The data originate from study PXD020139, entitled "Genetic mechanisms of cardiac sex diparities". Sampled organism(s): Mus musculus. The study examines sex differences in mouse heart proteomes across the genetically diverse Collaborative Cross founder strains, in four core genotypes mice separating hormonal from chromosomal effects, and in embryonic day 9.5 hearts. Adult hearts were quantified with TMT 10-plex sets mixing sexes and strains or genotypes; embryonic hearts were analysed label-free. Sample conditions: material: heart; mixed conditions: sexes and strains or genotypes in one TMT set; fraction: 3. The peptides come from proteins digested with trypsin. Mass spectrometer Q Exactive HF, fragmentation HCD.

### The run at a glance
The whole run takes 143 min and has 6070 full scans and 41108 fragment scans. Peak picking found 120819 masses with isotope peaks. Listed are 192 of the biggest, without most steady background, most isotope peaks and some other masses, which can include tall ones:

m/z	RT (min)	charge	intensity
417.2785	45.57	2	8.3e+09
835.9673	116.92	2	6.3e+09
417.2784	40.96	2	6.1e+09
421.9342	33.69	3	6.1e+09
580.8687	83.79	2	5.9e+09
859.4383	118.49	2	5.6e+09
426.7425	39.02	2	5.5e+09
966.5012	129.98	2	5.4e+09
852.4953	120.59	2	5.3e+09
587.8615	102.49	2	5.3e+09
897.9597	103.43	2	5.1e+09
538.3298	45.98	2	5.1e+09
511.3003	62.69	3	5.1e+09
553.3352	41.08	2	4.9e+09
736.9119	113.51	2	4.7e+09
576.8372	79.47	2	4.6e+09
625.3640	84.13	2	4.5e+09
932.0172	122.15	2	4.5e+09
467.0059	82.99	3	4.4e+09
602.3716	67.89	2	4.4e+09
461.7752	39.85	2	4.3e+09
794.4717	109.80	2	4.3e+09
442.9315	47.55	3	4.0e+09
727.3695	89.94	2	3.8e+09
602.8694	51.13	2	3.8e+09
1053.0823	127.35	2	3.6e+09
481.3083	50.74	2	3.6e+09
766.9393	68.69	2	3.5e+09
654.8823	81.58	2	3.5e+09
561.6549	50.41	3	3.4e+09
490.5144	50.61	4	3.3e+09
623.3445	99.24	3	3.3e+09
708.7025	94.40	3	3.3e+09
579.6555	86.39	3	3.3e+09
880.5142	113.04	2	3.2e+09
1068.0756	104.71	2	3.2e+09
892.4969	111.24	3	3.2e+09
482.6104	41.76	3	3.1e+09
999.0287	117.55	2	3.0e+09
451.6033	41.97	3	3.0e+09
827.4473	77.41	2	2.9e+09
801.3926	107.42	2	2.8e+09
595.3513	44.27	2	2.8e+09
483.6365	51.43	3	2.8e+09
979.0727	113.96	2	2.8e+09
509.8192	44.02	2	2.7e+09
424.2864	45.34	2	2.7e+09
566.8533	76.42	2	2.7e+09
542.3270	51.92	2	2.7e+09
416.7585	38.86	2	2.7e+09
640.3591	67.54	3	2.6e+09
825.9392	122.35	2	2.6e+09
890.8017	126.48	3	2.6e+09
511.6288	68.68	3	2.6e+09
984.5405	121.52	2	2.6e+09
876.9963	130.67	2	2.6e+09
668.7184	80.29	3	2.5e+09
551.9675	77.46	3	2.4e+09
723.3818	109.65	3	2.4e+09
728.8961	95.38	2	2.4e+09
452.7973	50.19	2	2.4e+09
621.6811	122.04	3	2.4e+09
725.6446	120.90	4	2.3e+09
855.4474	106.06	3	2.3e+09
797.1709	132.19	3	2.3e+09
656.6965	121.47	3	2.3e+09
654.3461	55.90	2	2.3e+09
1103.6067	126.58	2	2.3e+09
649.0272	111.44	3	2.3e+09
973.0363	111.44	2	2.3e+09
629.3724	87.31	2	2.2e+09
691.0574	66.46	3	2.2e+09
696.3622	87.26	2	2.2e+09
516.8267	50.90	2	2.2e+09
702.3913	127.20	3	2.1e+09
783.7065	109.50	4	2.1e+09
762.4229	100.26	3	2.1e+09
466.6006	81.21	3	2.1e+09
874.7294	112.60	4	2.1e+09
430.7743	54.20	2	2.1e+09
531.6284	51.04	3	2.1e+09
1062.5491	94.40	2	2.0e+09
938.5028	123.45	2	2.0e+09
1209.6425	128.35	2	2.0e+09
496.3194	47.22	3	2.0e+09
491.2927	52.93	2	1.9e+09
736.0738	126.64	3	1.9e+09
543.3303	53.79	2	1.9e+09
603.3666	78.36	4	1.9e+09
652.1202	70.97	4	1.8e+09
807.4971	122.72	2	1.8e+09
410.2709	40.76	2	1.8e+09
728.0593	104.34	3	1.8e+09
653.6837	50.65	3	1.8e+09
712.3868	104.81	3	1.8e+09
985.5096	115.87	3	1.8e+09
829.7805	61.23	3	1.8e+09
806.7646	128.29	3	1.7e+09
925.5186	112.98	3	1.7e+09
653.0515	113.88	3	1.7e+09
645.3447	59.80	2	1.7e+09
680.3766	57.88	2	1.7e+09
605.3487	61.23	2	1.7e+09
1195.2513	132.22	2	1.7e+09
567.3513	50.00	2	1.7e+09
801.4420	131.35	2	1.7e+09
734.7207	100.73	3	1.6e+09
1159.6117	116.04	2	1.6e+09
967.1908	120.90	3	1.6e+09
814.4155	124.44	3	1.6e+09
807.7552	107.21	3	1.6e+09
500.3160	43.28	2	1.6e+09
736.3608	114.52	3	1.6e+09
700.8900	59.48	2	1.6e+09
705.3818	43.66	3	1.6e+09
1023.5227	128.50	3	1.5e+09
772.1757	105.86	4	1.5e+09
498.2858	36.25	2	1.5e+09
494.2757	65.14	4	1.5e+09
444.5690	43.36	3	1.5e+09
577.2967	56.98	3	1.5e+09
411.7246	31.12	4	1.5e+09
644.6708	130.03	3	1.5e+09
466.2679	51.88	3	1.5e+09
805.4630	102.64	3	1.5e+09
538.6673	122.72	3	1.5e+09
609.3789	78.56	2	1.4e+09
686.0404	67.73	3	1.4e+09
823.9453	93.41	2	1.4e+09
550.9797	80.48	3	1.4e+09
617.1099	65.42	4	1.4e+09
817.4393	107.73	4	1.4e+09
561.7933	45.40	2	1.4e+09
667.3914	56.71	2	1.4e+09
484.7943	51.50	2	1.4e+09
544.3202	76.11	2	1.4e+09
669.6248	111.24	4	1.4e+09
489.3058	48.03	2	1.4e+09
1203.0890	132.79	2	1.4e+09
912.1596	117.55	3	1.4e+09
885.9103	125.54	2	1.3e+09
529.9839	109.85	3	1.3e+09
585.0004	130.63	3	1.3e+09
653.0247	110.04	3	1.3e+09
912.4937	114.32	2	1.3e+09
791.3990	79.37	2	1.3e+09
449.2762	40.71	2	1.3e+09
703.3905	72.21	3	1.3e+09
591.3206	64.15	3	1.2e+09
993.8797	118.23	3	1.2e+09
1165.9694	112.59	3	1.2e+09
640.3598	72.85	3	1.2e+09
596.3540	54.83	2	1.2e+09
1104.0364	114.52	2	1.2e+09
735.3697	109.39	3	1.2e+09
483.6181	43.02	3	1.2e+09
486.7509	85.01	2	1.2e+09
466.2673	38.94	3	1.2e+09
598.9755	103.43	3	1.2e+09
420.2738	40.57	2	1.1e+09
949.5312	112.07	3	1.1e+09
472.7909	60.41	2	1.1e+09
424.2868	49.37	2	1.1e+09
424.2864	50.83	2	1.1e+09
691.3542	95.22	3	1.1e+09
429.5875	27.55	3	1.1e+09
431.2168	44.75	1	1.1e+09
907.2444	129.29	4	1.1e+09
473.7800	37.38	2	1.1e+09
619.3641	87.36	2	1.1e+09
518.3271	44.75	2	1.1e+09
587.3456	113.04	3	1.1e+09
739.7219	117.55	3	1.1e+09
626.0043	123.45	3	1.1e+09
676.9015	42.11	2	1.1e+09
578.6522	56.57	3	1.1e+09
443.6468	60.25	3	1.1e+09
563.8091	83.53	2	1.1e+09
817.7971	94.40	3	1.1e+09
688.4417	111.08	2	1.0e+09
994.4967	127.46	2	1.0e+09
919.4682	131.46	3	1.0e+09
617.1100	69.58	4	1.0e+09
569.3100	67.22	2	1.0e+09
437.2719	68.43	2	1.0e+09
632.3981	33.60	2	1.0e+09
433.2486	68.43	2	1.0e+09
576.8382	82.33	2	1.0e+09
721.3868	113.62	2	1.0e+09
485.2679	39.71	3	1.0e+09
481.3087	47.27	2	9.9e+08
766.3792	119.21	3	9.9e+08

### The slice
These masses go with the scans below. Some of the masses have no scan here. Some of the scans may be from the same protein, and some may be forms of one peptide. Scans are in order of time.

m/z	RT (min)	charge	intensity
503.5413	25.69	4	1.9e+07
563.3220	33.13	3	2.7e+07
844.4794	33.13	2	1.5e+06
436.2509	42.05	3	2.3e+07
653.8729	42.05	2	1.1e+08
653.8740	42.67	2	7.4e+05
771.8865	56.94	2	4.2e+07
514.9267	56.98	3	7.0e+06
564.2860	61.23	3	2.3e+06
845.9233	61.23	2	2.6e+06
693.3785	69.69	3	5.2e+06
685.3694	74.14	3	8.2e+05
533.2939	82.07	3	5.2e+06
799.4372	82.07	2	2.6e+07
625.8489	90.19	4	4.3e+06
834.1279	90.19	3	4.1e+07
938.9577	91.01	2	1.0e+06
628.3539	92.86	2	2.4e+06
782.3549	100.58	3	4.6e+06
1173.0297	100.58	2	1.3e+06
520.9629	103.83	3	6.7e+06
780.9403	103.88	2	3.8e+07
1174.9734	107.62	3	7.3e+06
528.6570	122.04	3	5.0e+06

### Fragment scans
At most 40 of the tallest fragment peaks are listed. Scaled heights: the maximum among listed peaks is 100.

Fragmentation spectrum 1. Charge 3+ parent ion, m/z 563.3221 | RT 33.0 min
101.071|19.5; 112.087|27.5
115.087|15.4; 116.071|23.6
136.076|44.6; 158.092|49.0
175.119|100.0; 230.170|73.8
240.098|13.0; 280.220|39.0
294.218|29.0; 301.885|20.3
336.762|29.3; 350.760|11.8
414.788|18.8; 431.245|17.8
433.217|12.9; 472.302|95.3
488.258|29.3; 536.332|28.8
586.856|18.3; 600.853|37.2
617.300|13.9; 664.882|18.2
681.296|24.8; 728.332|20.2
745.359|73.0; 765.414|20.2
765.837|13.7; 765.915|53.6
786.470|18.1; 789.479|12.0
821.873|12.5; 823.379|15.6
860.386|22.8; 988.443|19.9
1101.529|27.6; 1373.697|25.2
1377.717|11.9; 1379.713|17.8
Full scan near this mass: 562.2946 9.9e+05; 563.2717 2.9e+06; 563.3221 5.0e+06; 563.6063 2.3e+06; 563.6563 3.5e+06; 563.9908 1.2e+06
Potential peptides:
  [+229.1629]-K[+229.1629]IQN[+0.9840]QEQQGR - confident
From: Titin (Ttn, A2ASS6)
Peaks accounted for:
101.071|19.5 imm Q; 112.087|27.5 imm R-NH3
115.087|15.4 unknown; 116.071|23.6 unknown
136.076|44.6 unknown; 158.092|49.0 y1-NH3
175.119|100.0 y1; 230.170|73.8 intact tag
240.098|13.0 unknown; 280.220|39.0 unknown
294.218|29.0 b1 2+; 301.885|20.3 unknown
336.762|29.3 unknown; 350.760|11.8 b2 2+
414.788|18.8 b3 2+; 431.245|17.8 unknown
433.217|12.9 unknown; 472.302|95.3 b4 2+
488.258|29.3 y4; 536.332|28.8 b5 2+
586.856|18.3 unknown; 600.853|37.2 b6 2+
617.300|13.9 y5; 664.882|18.2 b7 2+
681.296|24.8 unknown; 728.332|20.2 y6-NH3
745.359|73.0 y6; 765.414|20.2 unknown
765.837|13.7 unknown; 765.915|53.6 unknown
786.470|18.1 unknown; 789.479|12.0 unknown
821.873|12.5 unknown; 823.379|15.6 unknown
860.386|22.8 y7; 988.443|19.9 y8
1101.529|27.6 y9; 1373.697|25.2 unknown
1377.717|11.9 unknown; 1379.713|17.8 unknown

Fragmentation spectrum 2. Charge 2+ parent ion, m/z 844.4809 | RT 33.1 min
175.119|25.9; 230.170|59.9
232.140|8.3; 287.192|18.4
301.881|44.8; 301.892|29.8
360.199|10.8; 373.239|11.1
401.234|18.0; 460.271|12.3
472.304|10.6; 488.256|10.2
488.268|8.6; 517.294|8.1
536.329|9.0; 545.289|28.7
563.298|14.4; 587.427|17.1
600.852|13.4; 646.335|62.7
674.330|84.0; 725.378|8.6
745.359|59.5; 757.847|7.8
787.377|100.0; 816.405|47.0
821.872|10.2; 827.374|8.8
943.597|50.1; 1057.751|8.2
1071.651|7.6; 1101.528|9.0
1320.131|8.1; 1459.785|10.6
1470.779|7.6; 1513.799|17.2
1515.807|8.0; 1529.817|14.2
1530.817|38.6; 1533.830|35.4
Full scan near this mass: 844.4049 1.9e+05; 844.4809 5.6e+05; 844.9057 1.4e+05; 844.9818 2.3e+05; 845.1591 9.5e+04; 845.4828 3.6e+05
The same neutral mass as scan 1, at another charge and at about the same time. Shared peaks include scan 1's b5 2+, b6 2+, y1, y4, y6 and y9.
Potential peptides:
  [+229.1629]-K[+229.1629]IQN[+0.9840]QEQQGR - confident
From: Titin (Ttn, A2ASS6)
Peaks accounted for:
175.119|25.9 y1; 230.170|59.9 intact tag
232.140|8.3 y2; 287.192|18.4 unknown
301.881|44.8 unknown; 301.892|29.8 unknown
360.199|10.8 y3; 373.239|11.1 unknown
401.234|18.0 unknown; 460.271|12.3 unknown
472.304|10.6 unknown; 488.256|10.2 y4
488.268|8.6 unknown; 517.294|8.1 unknown
536.329|9.0 b5 2+; 545.289|28.7 unknown
563.298|14.4 unknown; 587.427|17.1 b1
600.852|13.4 b6 2+; 646.335|62.7 unknown
674.330|84.0 unknown; 725.378|8.6 unknown
745.359|59.5 y6; 757.847|7.8 unknown
787.377|100.0 unknown; 816.405|47.0 unknown
821.872|10.2 unknown; 827.374|8.8 unknown
943.597|50.1 b4; 1057.751|8.2 unknown
1071.651|7.6 b5; 1101.528|9.0 y9
1320.131|8.1 unknown; 1459.785|10.6 unknown
1470.779|7.6 unknown; 1513.799|17.2 unknown
1515.807|8.0 unknown; 1529.817|14.2 unknown
1530.817|38.6 unknown; 1533.830|35.4 unknown

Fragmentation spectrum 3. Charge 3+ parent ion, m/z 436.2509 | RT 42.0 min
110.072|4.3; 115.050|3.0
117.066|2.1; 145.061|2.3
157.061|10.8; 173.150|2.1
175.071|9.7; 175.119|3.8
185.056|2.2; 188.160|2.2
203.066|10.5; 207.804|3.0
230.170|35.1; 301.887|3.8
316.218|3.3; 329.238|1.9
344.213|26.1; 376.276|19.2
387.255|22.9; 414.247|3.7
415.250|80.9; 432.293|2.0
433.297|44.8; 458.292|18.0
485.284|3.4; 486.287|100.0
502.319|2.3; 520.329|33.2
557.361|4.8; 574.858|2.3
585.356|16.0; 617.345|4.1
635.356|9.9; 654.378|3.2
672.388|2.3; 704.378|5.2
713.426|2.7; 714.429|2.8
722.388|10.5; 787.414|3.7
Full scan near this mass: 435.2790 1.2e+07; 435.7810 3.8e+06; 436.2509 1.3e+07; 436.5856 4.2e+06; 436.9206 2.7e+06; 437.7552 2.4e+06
Potential peptides:
  [+229.1629]-NAAVSDSGK[+229.1629] - confident
From: Titin (Ttn, A2ASS6)
Peaks accounted for:
110.072|4.3 unknown; 115.050|3.0 unknown
117.066|2.1 SG-CO internal; 145.061|2.3 SG internal
157.061|10.8 unknown; 173.150|2.1 unknown
175.071|9.7 SD-CO internal; 175.119|3.8 unknown
185.056|2.2 SD-H2O internal; 188.160|2.2 unknown
203.066|10.5 SD internal; 207.804|3.0 unknown
230.170|35.1 intact tag; 301.887|3.8 unknown
316.218|3.3 a1; 329.238|1.9 unknown
344.213|26.1 b1; 376.276|19.2 y1
387.255|22.9 a2; 414.247|3.7 unknown
415.250|80.9 b2; 432.293|2.0 unknown
433.297|44.8 y2; 458.292|18.0 a3
485.284|3.4 unknown; 486.287|100.0 b3
502.319|2.3 y3-H2O; 520.329|33.2 y3
557.361|4.8 a4; 574.858|2.3 unknown
585.356|16.0 b4; 617.345|4.1 y4-H2O
635.356|9.9 y4; 654.378|3.2 b5-H2O
672.388|2.3 b5; 704.378|5.2 y5-H2O
713.426|2.7 unknown; 714.429|2.8 unknown
722.388|10.5 y5; 787.414|3.7 b6

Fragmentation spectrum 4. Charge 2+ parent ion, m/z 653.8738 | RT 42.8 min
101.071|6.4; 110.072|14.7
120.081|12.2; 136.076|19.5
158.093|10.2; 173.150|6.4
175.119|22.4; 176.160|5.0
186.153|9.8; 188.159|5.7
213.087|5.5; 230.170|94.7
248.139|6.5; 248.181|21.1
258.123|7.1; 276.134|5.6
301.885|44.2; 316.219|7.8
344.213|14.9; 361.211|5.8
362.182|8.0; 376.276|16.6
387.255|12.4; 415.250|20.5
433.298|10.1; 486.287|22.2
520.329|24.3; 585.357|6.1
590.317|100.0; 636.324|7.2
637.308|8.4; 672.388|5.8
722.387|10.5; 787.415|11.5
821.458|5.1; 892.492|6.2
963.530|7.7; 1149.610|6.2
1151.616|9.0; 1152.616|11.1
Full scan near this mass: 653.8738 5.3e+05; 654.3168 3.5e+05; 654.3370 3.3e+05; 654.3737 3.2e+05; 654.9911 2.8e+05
The same neutral mass as scan 3, in a different charge state. The peaks in common include scan 3's b3, b4, b5, b6, y1, y2, y3 and y5.
Potential peptides:
  [+229.1629]-NAAVSDSGK[+229.1629] - confident
From: Titin (Ttn, A2ASS6)
Peaks accounted for:
101.071|6.4 unknown; 110.072|14.7 unknown
120.081|12.2 unknown; 136.076|19.5 unknown
158.093|10.2 unknown; 173.150|6.4 unknown
175.119|22.4 unknown; 176.160|5.0 unknown
186.153|9.8 unknown; 188.159|5.7 unknown
213.087|5.5 unknown; 230.170|94.7 intact tag
248.139|6.5 unknown; 248.181|21.1 unknown
258.123|7.1 unknown; 276.134|5.6 unknown
301.885|44.2 unknown; 316.219|7.8 a1
344.213|14.9 b1; 361.211|5.8 unknown
362.182|8.0 unknown; 376.276|16.6 y1
387.255|12.4 a2; 415.250|20.5 b2
433.298|10.1 y2; 486.287|22.2 b3
520.329|24.3 y3; 585.357|6.1 b4
590.317|100.0 unknown; 636.324|7.2 unknown
637.308|8.4 unknown; 672.388|5.8 b5
722.387|10.5 y5; 787.415|11.5 b6
821.458|5.1 y6; 892.492|6.2 y7
963.530|7.7 y8; 1149.610|6.2 unknown
1151.616|9.0 unknown; 1152.616|11.1 unknown

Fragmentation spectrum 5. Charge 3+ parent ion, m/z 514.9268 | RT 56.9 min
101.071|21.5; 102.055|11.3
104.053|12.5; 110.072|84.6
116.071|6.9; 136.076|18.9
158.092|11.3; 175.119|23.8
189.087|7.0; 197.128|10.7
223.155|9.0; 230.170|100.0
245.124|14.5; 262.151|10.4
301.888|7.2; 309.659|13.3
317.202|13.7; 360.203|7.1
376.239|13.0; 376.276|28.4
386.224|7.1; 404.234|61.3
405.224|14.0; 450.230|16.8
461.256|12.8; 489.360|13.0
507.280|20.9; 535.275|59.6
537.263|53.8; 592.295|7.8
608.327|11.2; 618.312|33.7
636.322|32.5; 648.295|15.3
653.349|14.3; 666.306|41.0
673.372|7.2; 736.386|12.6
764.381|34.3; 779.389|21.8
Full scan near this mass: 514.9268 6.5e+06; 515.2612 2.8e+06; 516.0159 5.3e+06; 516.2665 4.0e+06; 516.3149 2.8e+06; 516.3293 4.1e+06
Potential peptides:
  [+229.1629]-SSMTQLESSTSR - confident
From: Titin (Ttn, A2ASS6)
Peaks accounted for:
101.071|21.5 imm Q; 102.055|11.3 imm E
104.053|12.5 imm M; 110.072|84.6 unknown
116.071|6.9 unknown; 136.076|18.9 unknown
158.092|11.3 y1-NH3; 175.119|23.8 y1
189.087|7.0 ST internal; 197.128|10.7 unknown
223.155|9.0 unknown; 230.170|100.0 intact tag
245.124|14.5 y2-NH3; 262.151|10.4 y2
301.888|7.2 unknown; 309.659|13.3 unknown
317.202|13.7 b1; 360.203|7.1 unknown
376.239|13.0 a2; 376.276|28.4 unknown
386.224|7.1 b2-H2O; 404.234|61.3 b2
405.224|14.0 unknown; 450.230|16.8 y4
461.256|12.8 unknown; 489.360|13.0 unknown
507.280|20.9 a3; 535.275|59.6 b3
537.263|53.8 y5; 592.295|7.8 unknown
608.327|11.2 a4; 618.312|33.7 b4-H2O
636.322|32.5 b4; 648.295|15.3 y6-H2O
653.349|14.3 unknown; 666.306|41.0 y6
673.372|7.2 unknown; 736.386|12.6 a5
764.381|34.3 b5; 779.389|21.8 y7

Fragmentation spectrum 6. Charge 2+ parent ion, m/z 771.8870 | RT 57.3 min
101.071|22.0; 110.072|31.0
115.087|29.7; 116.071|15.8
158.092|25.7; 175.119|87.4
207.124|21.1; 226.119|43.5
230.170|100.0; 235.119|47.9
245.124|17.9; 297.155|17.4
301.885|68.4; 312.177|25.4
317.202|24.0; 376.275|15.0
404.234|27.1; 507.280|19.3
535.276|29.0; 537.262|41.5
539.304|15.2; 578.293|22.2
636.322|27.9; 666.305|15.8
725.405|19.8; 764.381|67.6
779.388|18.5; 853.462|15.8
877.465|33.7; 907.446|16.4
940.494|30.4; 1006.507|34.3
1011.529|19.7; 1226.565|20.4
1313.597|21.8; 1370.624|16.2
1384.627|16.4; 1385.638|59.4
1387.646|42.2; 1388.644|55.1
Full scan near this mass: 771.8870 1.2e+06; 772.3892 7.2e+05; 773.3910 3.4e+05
The same neutral mass as scan 5, in a different charge state and at about the same time. Shared peaks include that scan's b2, b3, b4, b5, y1, y5, y6 and y7.
Potential peptides:
  [+229.1629]-SSMTQLESSTSR - confident
From: Titin (Ttn, A2ASS6)
Peaks accounted for:
101.071|22.0 imm Q; 110.072|31.0 unknown
115.087|29.7 unknown; 116.071|15.8 unknown
158.092|25.7 y1-NH3; 175.119|87.4 y1
207.124|21.1 unknown; 226.119|43.5 unknown
230.170|100.0 intact tag; 235.119|47.9 unknown
245.124|17.9 y2-NH3; 297.155|17.4 unknown
301.885|68.4 unknown; 312.177|25.4 unknown
317.202|24.0 b1; 376.275|15.0 unknown
404.234|27.1 b2; 507.280|19.3 a3
535.276|29.0 b3; 537.262|41.5 y5
539.304|15.2 unknown; 578.293|22.2 unknown
636.322|27.9 b4; 666.305|15.8 y6
725.405|19.8 unknown; 764.381|67.6 b5
779.388|18.5 y7; 853.462|15.8 unknown
877.465|33.7 b6; 907.446|16.4 y8
940.494|30.4 unknown; 1006.507|34.3 b7
1011.529|19.7 unknown; 1226.565|20.4 y11
1313.597|21.8 unknown; 1370.624|16.2 unknown
1384.627|16.4 unknown; 1385.638|59.4 unknown
1387.646|42.2 unknown; 1388.644|55.1 unknown

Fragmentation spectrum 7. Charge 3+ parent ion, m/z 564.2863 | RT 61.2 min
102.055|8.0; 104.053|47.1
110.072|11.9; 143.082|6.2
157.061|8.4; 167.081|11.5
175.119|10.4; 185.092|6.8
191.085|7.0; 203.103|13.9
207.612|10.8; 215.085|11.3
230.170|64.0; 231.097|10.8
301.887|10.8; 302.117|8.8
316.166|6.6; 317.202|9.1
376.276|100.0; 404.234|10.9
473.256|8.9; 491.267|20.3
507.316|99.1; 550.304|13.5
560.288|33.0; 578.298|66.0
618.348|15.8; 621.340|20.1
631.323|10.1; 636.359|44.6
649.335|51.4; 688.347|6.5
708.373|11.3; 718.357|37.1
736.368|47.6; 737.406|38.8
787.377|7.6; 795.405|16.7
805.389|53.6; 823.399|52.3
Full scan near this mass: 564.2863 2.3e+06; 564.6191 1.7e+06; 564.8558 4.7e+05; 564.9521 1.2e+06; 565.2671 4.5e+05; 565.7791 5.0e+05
Potential peptides:
  [+229.1629]-SSSSASSMTEMK[+229.1629] - confident
From: Titin (Ttn, A2ASS6)
Peaks accounted for:
102.055|8.0 imm E; 104.053|47.1 imm M
110.072|11.9 unknown; 143.082|6.2 unknown
157.061|8.4 unknown; 167.081|11.5 unknown
175.119|10.4 unknown; 185.092|6.8 unknown
191.085|7.0 unknown; 203.103|13.9 TE-CO internal
207.612|10.8 unknown; 215.085|11.3 unknown
230.170|64.0 intact tag; 231.097|10.8 TE internal
301.887|10.8 unknown; 302.117|8.8 unknown
316.166|6.6 unknown; 317.202|9.1 b1
376.276|100.0 y1; 404.234|10.9 b2
473.256|8.9 b3-H2O; 491.267|20.3 b3
507.316|99.1 y2; 550.304|13.5 a4
560.288|33.0 b4-H2O; 578.298|66.0 b4
618.348|15.8 y3-H2O; 621.340|20.1 a5
631.323|10.1 b5-H2O; 636.359|44.6 y3
649.335|51.4 b5; 688.347|6.5 unknown
708.373|11.3 a6; 718.357|37.1 b6-H2O
736.368|47.6 b6; 737.406|38.8 y4
787.377|7.6 unknown; 795.405|16.7 a7
805.389|53.6 b7-H2O; 823.399|52.3 b7

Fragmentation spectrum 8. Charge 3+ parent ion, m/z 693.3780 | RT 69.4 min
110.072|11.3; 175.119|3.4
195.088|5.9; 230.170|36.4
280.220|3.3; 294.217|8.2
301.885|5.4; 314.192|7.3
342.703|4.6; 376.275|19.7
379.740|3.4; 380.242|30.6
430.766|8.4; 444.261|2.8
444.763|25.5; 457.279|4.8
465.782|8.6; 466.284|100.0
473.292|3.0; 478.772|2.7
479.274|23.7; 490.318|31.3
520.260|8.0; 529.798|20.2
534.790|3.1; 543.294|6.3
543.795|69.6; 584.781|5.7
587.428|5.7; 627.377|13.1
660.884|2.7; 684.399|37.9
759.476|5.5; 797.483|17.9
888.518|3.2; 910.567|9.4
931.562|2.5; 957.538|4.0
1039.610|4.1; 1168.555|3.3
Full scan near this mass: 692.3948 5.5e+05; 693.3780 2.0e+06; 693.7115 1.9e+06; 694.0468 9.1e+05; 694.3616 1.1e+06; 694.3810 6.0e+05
Potential peptides:
  [+229.1629]-K[+229.1629]GDEC[+47.9847]ELLGHNK[+229.1629] - probable
From: Elongation factor Tu, mitochondrial (Tufm, Q8BFR5)
Peaks accounted for:
110.072|11.3 imm H; 175.119|3.4 unknown
195.088|5.9 GH internal; 230.170|36.4 intact tag
280.220|3.3 unknown; 294.217|8.2 b1 2+
301.885|5.4 unknown; 314.192|7.3 y3 2+
342.703|4.6 y4 2+; 376.275|19.7 y1
379.740|3.4 unknown; 380.242|30.6 b3 2+
430.766|8.4 unknown; 444.261|2.8 unknown
444.763|25.5 b4 2+; 457.279|4.8 unknown
465.782|8.6 unknown; 466.284|100.0 unknown
473.292|3.0 y2-NH3; 478.772|2.7 unknown
479.274|23.7 unknown; 490.318|31.3 y2
520.260|8.0 b5 2+; 529.798|20.2 unknown
534.790|3.1 unknown; 543.294|6.3 unknown
543.795|69.6 unknown; 584.781|5.7 b6 2+
587.428|5.7 b1; 627.377|13.1 y3
660.884|2.7 unknown; 684.399|37.9 y4
759.476|5.5 b3; 797.483|17.9 y5
888.518|3.2 b4; 910.567|9.4 y6
931.562|2.5 unknown; 957.538|4.0 unknown
1039.610|4.1 y7; 1168.555|3.3 b6

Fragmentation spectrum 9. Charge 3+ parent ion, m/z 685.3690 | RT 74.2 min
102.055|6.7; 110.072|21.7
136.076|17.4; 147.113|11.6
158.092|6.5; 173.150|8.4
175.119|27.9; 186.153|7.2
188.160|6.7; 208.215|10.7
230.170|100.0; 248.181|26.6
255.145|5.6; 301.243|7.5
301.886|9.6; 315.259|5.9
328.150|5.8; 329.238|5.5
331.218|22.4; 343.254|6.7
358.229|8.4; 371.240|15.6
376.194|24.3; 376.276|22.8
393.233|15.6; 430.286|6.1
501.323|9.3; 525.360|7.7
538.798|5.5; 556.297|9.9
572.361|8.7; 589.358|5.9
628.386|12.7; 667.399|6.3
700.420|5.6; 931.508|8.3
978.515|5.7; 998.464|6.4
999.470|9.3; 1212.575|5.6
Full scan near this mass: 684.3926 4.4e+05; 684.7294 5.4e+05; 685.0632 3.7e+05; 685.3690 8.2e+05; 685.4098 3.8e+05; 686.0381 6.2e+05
Potential peptides:
  [+229.1629]-SLAAAGYDVEK[+229.1629]N[+0.9840]NSR - confident
From: Histone H1.1 (H1-1, P43275)
Peaks accounted for:
102.055|6.7 imm E; 110.072|21.7 unknown
136.076|17.4 imm Y; 147.113|11.6 unknown
158.092|6.5 y1-NH3; 173.150|8.4 unknown
175.119|27.9 y1; 186.153|7.2 unknown
188.160|6.7 unknown; 208.215|10.7 unknown
230.170|100.0 intact tag; 248.181|26.6 unknown
255.145|5.6 unknown; 301.243|7.5 unknown
301.886|9.6 unknown; 315.259|5.9 unknown
328.150|5.8 unknown; 329.238|5.5 unknown
331.218|22.4 unknown; 343.254|6.7 unknown
358.229|8.4 unknown; 371.240|15.6 unknown
376.194|24.3 y3; 376.276|22.8 unknown
393.233|15.6 unknown; 430.286|6.1 b2
501.323|9.3 b3; 525.360|7.7 unknown
538.798|5.5 y7 2+; 556.297|9.9 unknown
572.361|8.7 b4; 589.358|5.9 unknown
628.386|12.7 unknown; 667.399|6.3 unknown
700.420|5.6 b6; 931.508|8.3 unknown
978.515|5.7 b8; 998.464|6.4 unknown
999.470|9.3 unknown; 1212.575|5.6 unknown

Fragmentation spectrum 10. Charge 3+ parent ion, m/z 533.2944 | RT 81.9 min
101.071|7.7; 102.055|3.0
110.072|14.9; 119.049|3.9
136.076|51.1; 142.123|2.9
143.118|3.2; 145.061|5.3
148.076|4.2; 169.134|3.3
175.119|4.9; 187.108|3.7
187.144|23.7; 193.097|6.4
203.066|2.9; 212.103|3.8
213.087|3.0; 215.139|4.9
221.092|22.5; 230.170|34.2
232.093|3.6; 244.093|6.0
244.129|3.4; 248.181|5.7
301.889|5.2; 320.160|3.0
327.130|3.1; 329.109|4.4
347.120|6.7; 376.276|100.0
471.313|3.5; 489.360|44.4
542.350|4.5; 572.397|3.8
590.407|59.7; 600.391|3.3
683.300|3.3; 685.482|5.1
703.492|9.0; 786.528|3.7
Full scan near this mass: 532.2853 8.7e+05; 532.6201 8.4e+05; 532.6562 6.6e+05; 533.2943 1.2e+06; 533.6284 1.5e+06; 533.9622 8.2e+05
Potential peptides:
  YGVSGSDQTLTIK[+229.1629] - confident
From: Titin (Ttn, A2ASS6)
Peaks accounted for:
101.071|7.7 imm Q; 102.055|3.0 unknown
110.072|14.9 unknown; 119.049|3.9 unknown
136.076|51.1 imm Y; 142.123|2.9 unknown
143.118|3.2 unknown; 145.061|5.3 SG internal
148.076|4.2 unknown; 169.134|3.3 unknown
175.119|4.9 unknown; 187.108|3.7 VS internal
187.144|23.7 TL-CO internal; 193.097|6.4 a2
203.066|2.9 SD internal; 212.103|3.8 unknown
213.087|3.0 unknown; 215.139|4.9 TL internal
221.092|22.5 b2; 230.170|34.2 intact tag
232.093|3.6 SGS internal; 244.093|6.0 DQ internal
244.129|3.4 GVS internal; 248.181|5.7 unknown
301.889|5.2 unknown; 320.160|3.0 b3
327.130|3.1 unknown; 329.109|4.4 unknown
347.120|6.7 SGSD internal; 376.276|100.0 y1
471.313|3.5 unknown; 489.360|44.4 y2
542.350|4.5 unknown; 572.397|3.8 y3-H2O
590.407|59.7 y3; 600.391|3.3 unknown
683.300|3.3 unknown; 685.482|5.1 y4-H2O
703.492|9.0 y4; 786.528|3.7 y5-H2O

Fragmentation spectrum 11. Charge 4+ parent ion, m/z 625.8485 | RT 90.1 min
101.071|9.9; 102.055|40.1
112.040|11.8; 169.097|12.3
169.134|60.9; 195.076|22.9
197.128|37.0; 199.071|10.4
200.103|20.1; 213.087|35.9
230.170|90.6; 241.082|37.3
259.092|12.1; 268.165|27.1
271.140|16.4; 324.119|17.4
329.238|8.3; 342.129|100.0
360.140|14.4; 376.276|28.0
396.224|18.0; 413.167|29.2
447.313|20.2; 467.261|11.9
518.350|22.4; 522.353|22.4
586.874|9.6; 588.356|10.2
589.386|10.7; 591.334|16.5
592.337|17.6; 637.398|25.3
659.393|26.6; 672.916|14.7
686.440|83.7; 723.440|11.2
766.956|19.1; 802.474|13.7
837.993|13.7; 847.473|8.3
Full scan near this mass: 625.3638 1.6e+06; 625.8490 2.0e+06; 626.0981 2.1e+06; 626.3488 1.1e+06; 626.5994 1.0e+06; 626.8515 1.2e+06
Potential peptides:
  [+42.0106]-SETAPVAQAASTATEK[+229.1629]PAAAK[+229.1629] - confident
From: Histone H1.1 (H1-1, P43275)
Peaks accounted for:
101.071|9.9 imm Q; 102.055|40.1 a1
112.040|11.8 unknown; 169.097|12.3 AP internal
169.134|60.9 PV-CO internal; 195.076|22.9 unknown
197.128|37.0 PV internal; 199.071|10.4 unknown
200.103|20.1 AQ internal; 213.087|35.9 unknown
230.170|90.6 intact tag; 241.082|37.3 b2-H2O
259.092|12.1 b2; 268.165|27.1 APV internal
271.140|16.4 AQA internal; 324.119|17.4 unknown
329.238|8.3 unknown; 342.129|100.0 b3-H2O
360.140|14.4 b3; 376.276|28.0 y1
396.224|18.0 PVAQ internal; 413.167|29.2 b4-H2O
447.313|20.2 y2; 467.261|11.9 PVAQA internal
518.350|22.4 y3; 522.353|22.4 y6 2+
586.874|9.6 y7 2+; 588.356|10.2 TEK[+229.1629] internal
589.386|10.7 y4; 591.334|16.5 unknown
592.337|17.6 unknown; 637.398|25.3 y8 2+
659.393|26.6 ATEK[+229.1629] internal; 672.916|14.7 y9 2+
686.440|83.7 y5; 723.440|11.2 y10 2+
766.956|19.1 y11 2+; 802.474|13.7 y12 2+
837.993|13.7 y13 2+; 847.473|8.3 unknown

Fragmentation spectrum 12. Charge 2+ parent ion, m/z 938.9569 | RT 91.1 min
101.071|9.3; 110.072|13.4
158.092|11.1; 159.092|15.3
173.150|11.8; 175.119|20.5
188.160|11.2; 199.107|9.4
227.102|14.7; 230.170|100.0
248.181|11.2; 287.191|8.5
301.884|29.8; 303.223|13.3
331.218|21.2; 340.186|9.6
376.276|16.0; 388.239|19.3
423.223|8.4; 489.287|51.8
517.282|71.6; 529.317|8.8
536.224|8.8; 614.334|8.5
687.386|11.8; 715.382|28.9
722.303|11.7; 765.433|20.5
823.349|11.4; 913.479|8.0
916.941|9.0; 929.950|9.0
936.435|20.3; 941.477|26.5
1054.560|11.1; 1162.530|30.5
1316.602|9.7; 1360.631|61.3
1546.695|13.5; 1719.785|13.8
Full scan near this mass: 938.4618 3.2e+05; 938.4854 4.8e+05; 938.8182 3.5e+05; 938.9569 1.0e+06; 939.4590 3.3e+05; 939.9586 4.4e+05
Potential peptides:
  [+229.1629]-TGEPTPEITWSC[+57.0215]GGR - confident
From: Titin (Ttn, A2ASS6)
Peaks accounted for:
101.071|9.3 unknown; 110.072|13.4 unknown
158.092|11.1 y1-NH3; 159.092|15.3 imm W
173.150|11.8 unknown; 175.119|20.5 y1
188.160|11.2 unknown; 199.107|9.4 PT internal
227.102|14.7 EP internal; 230.170|100.0 intact tag
248.181|11.2 unknown; 287.191|8.5 unknown
301.884|29.8 unknown; 303.223|13.3 a1
331.218|21.2 b1; 340.186|9.6 PEI internal
376.276|16.0 unknown; 388.239|19.3 b2
423.223|8.4 unknown; 489.287|51.8 a3
517.282|71.6 b3; 529.317|8.8 unknown
536.224|8.8 y5; 614.334|8.5 b4
687.386|11.8 a5; 715.382|28.9 b5
722.303|11.7 y6; 765.433|20.5 unknown
823.349|11.4 y7; 913.479|8.0 a7
916.941|9.0 unknown; 929.950|9.0 prec-H2O 2+
936.435|20.3 y8; 941.477|26.5 b7
1054.560|11.1 b8; 1162.530|30.5 y10
1316.602|9.7 unknown; 1360.631|61.3 y12
1546.695|13.5 y14; 1719.785|13.8 unknown

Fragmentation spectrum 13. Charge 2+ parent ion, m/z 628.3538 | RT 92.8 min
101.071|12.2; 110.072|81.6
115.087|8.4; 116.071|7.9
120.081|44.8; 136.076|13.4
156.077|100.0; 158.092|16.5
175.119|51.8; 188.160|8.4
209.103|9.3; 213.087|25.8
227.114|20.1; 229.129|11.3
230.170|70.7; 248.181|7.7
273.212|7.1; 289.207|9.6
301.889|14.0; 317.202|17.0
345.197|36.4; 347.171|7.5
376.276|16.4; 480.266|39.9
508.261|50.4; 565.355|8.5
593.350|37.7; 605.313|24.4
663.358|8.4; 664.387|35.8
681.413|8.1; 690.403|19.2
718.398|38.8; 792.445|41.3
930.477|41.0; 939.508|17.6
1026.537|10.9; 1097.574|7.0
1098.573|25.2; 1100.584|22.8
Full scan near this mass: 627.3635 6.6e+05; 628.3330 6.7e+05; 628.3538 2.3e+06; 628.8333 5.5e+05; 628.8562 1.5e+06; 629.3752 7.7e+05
Potential peptides:
  [+229.1629]-SYLAQFAAR - confident
From: Eukaryotic translation initiation factor 4 gamma 2 (Eif4g2, Q62448)
Peaks accounted for:
101.071|12.2 imm Q; 110.072|81.6 unknown
115.087|8.4 unknown; 116.071|7.9 unknown
120.081|44.8 imm F; 136.076|13.4 imm Y
156.077|100.0 unknown; 158.092|16.5 y1-NH3
175.119|51.8 y1; 188.160|8.4 unknown
209.103|9.3 unknown; 213.087|25.8 unknown
227.114|20.1 unknown; 229.129|11.3 y2-NH3
230.170|70.7 intact tag; 248.181|7.7 unknown
273.212|7.1 unknown; 289.207|9.6 a1
301.889|14.0 unknown; 317.202|17.0 b1
345.197|36.4 unknown; 347.171|7.5 AQF internal
376.276|16.4 unknown; 480.266|39.9 b2
508.261|50.4 unknown; 565.355|8.5 a3
593.350|37.7 b3; 605.313|24.4 unknown
663.358|8.4 y6; 664.387|35.8 b4
681.413|8.1 unknown; 690.403|19.2 unknown
718.398|38.8 unknown; 792.445|41.3 b5
930.477|41.0 unknown; 939.508|17.6 b6
1026.537|10.9 unknown; 1097.574|7.0 unknown
1098.573|25.2 unknown; 1100.584|22.8 unknown

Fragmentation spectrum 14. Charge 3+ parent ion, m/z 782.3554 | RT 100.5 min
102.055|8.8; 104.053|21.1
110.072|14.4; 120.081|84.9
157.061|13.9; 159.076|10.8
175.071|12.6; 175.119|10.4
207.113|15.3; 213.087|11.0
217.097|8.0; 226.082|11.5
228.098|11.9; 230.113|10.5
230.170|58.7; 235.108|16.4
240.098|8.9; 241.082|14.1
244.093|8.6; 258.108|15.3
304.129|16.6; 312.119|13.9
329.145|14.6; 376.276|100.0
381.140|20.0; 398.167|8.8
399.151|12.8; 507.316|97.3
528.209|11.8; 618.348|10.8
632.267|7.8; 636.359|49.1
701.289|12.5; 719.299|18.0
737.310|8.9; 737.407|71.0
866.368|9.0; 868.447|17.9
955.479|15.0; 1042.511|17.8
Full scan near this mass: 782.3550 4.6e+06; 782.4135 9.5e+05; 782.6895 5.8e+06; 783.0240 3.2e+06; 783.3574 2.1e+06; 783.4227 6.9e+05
Against scan 7, the neutral mass is about 654.21 Da heavier. Shared peaks include scan 7's y1, y2, y3 and y4.
Potential peptides:
  QEASFSSFSSSSASSMTEMK[+229.1629] - confident
From: Titin (Ttn, A2ASS6)
Peaks accounted for:
102.055|8.8 imm E; 104.053|21.1 imm M
110.072|14.4 unknown; 120.081|84.9 imm F
157.061|13.9 SS-H2O internal; 159.076|10.8 AS internal
175.071|12.6 SS internal; 175.119|10.4 unknown
207.113|15.3 SF-CO internal; 213.087|11.0 unknown
217.097|8.0 SF-H2O internal; 226.082|11.5 unknown
228.098|11.9 unknown; 230.113|10.5 a2
230.170|58.7 intact tag; 235.108|16.4 SF internal
240.098|8.9 b2-H2O; 241.082|14.1 b2-NH3
244.093|8.6 unknown; 258.108|15.3 b2
304.129|16.6 unknown; 312.119|13.9 b3-NH3
329.145|14.6 b3; 376.276|100.0 y1
381.140|20.0 unknown; 398.167|8.8 b4-H2O
399.151|12.8 b4-NH3; 507.316|97.3 y2
528.209|11.8 unknown; 618.348|10.8 y3-H2O
632.267|7.8 b6-H2O; 636.359|49.1 y3
701.289|12.5 unknown; 719.299|18.0 b7-H2O
737.310|8.9 b7; 737.407|71.0 y4
866.368|9.0 b8-H2O; 868.447|17.9 y5
955.479|15.0 y6; 1042.511|17.8 y7

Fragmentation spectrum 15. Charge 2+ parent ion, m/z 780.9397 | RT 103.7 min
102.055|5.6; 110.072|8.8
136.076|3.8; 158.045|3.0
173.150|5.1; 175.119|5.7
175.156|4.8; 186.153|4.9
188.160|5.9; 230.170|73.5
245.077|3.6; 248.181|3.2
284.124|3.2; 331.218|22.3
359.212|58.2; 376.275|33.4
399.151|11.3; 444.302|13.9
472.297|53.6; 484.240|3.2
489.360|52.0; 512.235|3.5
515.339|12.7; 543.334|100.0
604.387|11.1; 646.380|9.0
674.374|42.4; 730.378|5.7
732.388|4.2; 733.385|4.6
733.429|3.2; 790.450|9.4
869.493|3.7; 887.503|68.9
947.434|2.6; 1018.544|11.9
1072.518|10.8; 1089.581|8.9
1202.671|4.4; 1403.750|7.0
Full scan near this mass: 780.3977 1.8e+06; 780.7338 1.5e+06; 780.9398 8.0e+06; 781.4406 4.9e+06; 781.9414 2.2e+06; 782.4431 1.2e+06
Potential peptides:
  [+229.1629]-ELAMPGEDLK[+229.1629] - confident
From: Elongation factor Tu, mitochondrial (Tufm, Q8BFR5)
Peaks accounted for:
102.055|5.6 imm E; 110.072|8.8 unknown
136.076|3.8 unknown; 158.045|3.0 unknown
173.150|5.1 unknown; 175.119|5.7 unknown
175.156|4.8 unknown; 186.153|4.9 unknown
188.160|5.9 unknown; 230.170|73.5 intact tag
245.077|3.6 ED internal; 248.181|3.2 unknown
284.124|3.2 PGE internal; 331.218|22.3 a1
359.212|58.2 b1; 376.275|33.4 y1
399.151|11.3 PGED internal; 444.302|13.9 a2
472.297|53.6 b2; 484.240|3.2 unknown
489.360|52.0 y2; 512.235|3.5 PGEDL internal
515.339|12.7 a3; 543.334|100.0 b3
604.387|11.1 y3; 646.380|9.0 a4
674.374|42.4 b4; 730.378|5.7 unknown
732.388|4.2 unknown; 733.385|4.6 unknown
733.429|3.2 y4; 790.450|9.4 y5
869.493|3.7 y6-H2O; 887.503|68.9 y6
947.434|2.6 unknown; 1018.544|11.9 y7
1072.518|10.8 b8; 1089.581|8.9 y8
1202.671|4.4 y9; 1403.750|7.0 unknown

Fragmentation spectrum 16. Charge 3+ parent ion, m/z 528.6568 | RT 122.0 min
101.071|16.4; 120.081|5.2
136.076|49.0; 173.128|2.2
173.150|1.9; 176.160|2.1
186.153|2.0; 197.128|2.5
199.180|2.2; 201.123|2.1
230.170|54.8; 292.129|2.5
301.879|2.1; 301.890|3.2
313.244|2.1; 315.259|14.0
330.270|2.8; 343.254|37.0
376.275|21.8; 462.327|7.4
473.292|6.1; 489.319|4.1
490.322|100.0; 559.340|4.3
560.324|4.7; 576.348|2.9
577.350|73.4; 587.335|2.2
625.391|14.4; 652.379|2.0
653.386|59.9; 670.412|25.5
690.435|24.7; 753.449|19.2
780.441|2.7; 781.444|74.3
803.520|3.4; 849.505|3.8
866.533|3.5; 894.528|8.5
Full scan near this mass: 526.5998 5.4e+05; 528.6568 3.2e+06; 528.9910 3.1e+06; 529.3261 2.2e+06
Potential peptides: no reliable match

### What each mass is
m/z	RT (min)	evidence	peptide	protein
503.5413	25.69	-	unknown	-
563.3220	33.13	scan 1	[+229.1629]-K[+229.1629]IQN[+0.9840]QEQQGR	Ttn
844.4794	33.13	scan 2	[+229.1629]-K[+229.1629]IQN[+0.9840]QEQQGR	Ttn
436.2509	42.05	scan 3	[+229.1629]-NAAVSDSGK[+229.1629]	Ttn
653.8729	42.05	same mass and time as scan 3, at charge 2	[+229.1629]-NAAVSDSGK[+229.1629]	Ttn
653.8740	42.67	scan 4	[+229.1629]-NAAVSDSGK[+229.1629]	Ttn
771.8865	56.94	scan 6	[+229.1629]-SSMTQLESSTSR	Ttn
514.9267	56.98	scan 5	[+229.1629]-SSMTQLESSTSR	Ttn
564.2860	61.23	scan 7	[+229.1629]-SSSSASSMTEMK[+229.1629]	Ttn
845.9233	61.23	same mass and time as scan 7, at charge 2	[+229.1629]-SSSSASSMTEMK[+229.1629]	Ttn
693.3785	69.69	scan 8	[+229.1629]-K[+229.1629]GDEC[+47.9847]ELLGHNK[+229.1629]	Tufm
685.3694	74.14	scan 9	[+229.1629]-SLAAAGYDVEK[+229.1629]N[+0.9840]NSR	H1-1
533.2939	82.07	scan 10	YGVSGSDQTLTIK[+229.1629]	Ttn
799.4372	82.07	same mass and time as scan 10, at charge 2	YGVSGSDQTLTIK[+229.1629]	Ttn
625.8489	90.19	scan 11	[+42.0106]-SETAPVAQAASTATEK[+229.1629]PAAAK[+229.1629]	H1-1
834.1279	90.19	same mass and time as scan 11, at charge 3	[+42.0106]-SETAPVAQAASTATEK[+229.1629]PAAAK[+229.1629]	H1-1
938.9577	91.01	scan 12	[+229.1629]-TGEPTPEITWSC[+57.0215]GGR	Ttn
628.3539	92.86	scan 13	[+229.1629]-SYLAQFAAR	Eif4g2
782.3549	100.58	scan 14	QEASFSSFSSSSASSMTEMK[+229.1629]	Ttn
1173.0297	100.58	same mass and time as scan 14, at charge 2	QEASFSSFSSSSASSMTEMK[+229.1629]	Ttn
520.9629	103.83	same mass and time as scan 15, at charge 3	[+229.1629]-ELAMPGEDLK[+229.1629]	Tufm
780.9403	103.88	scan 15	[+229.1629]-ELAMPGEDLK[+229.1629]	Tufm
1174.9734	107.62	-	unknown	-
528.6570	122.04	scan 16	unknown	-

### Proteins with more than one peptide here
- Scans 1, 2, 3, 4, 5, 6, 7, 10, 12 and 14: 7 peptides of Titin (Ttn, A2ASS6). These scans cover residues 34874-34886, 34984-34992, 35049-35068, 35096-35107 and 35142-35166 of its 35213 residues.
- Scans 8 and 15: 2 peptides of Elongation factor Tu, mitochondrial (Tufm, Q8BFR5). These scans cover residues 286-297 and 396-405 of its 452 residues.
- Scans 9 and 11: 2 peptides of Histone H1.1 (H1-1, P43275). These scans cover residues 2-22 and 67-81 of its 213 residues.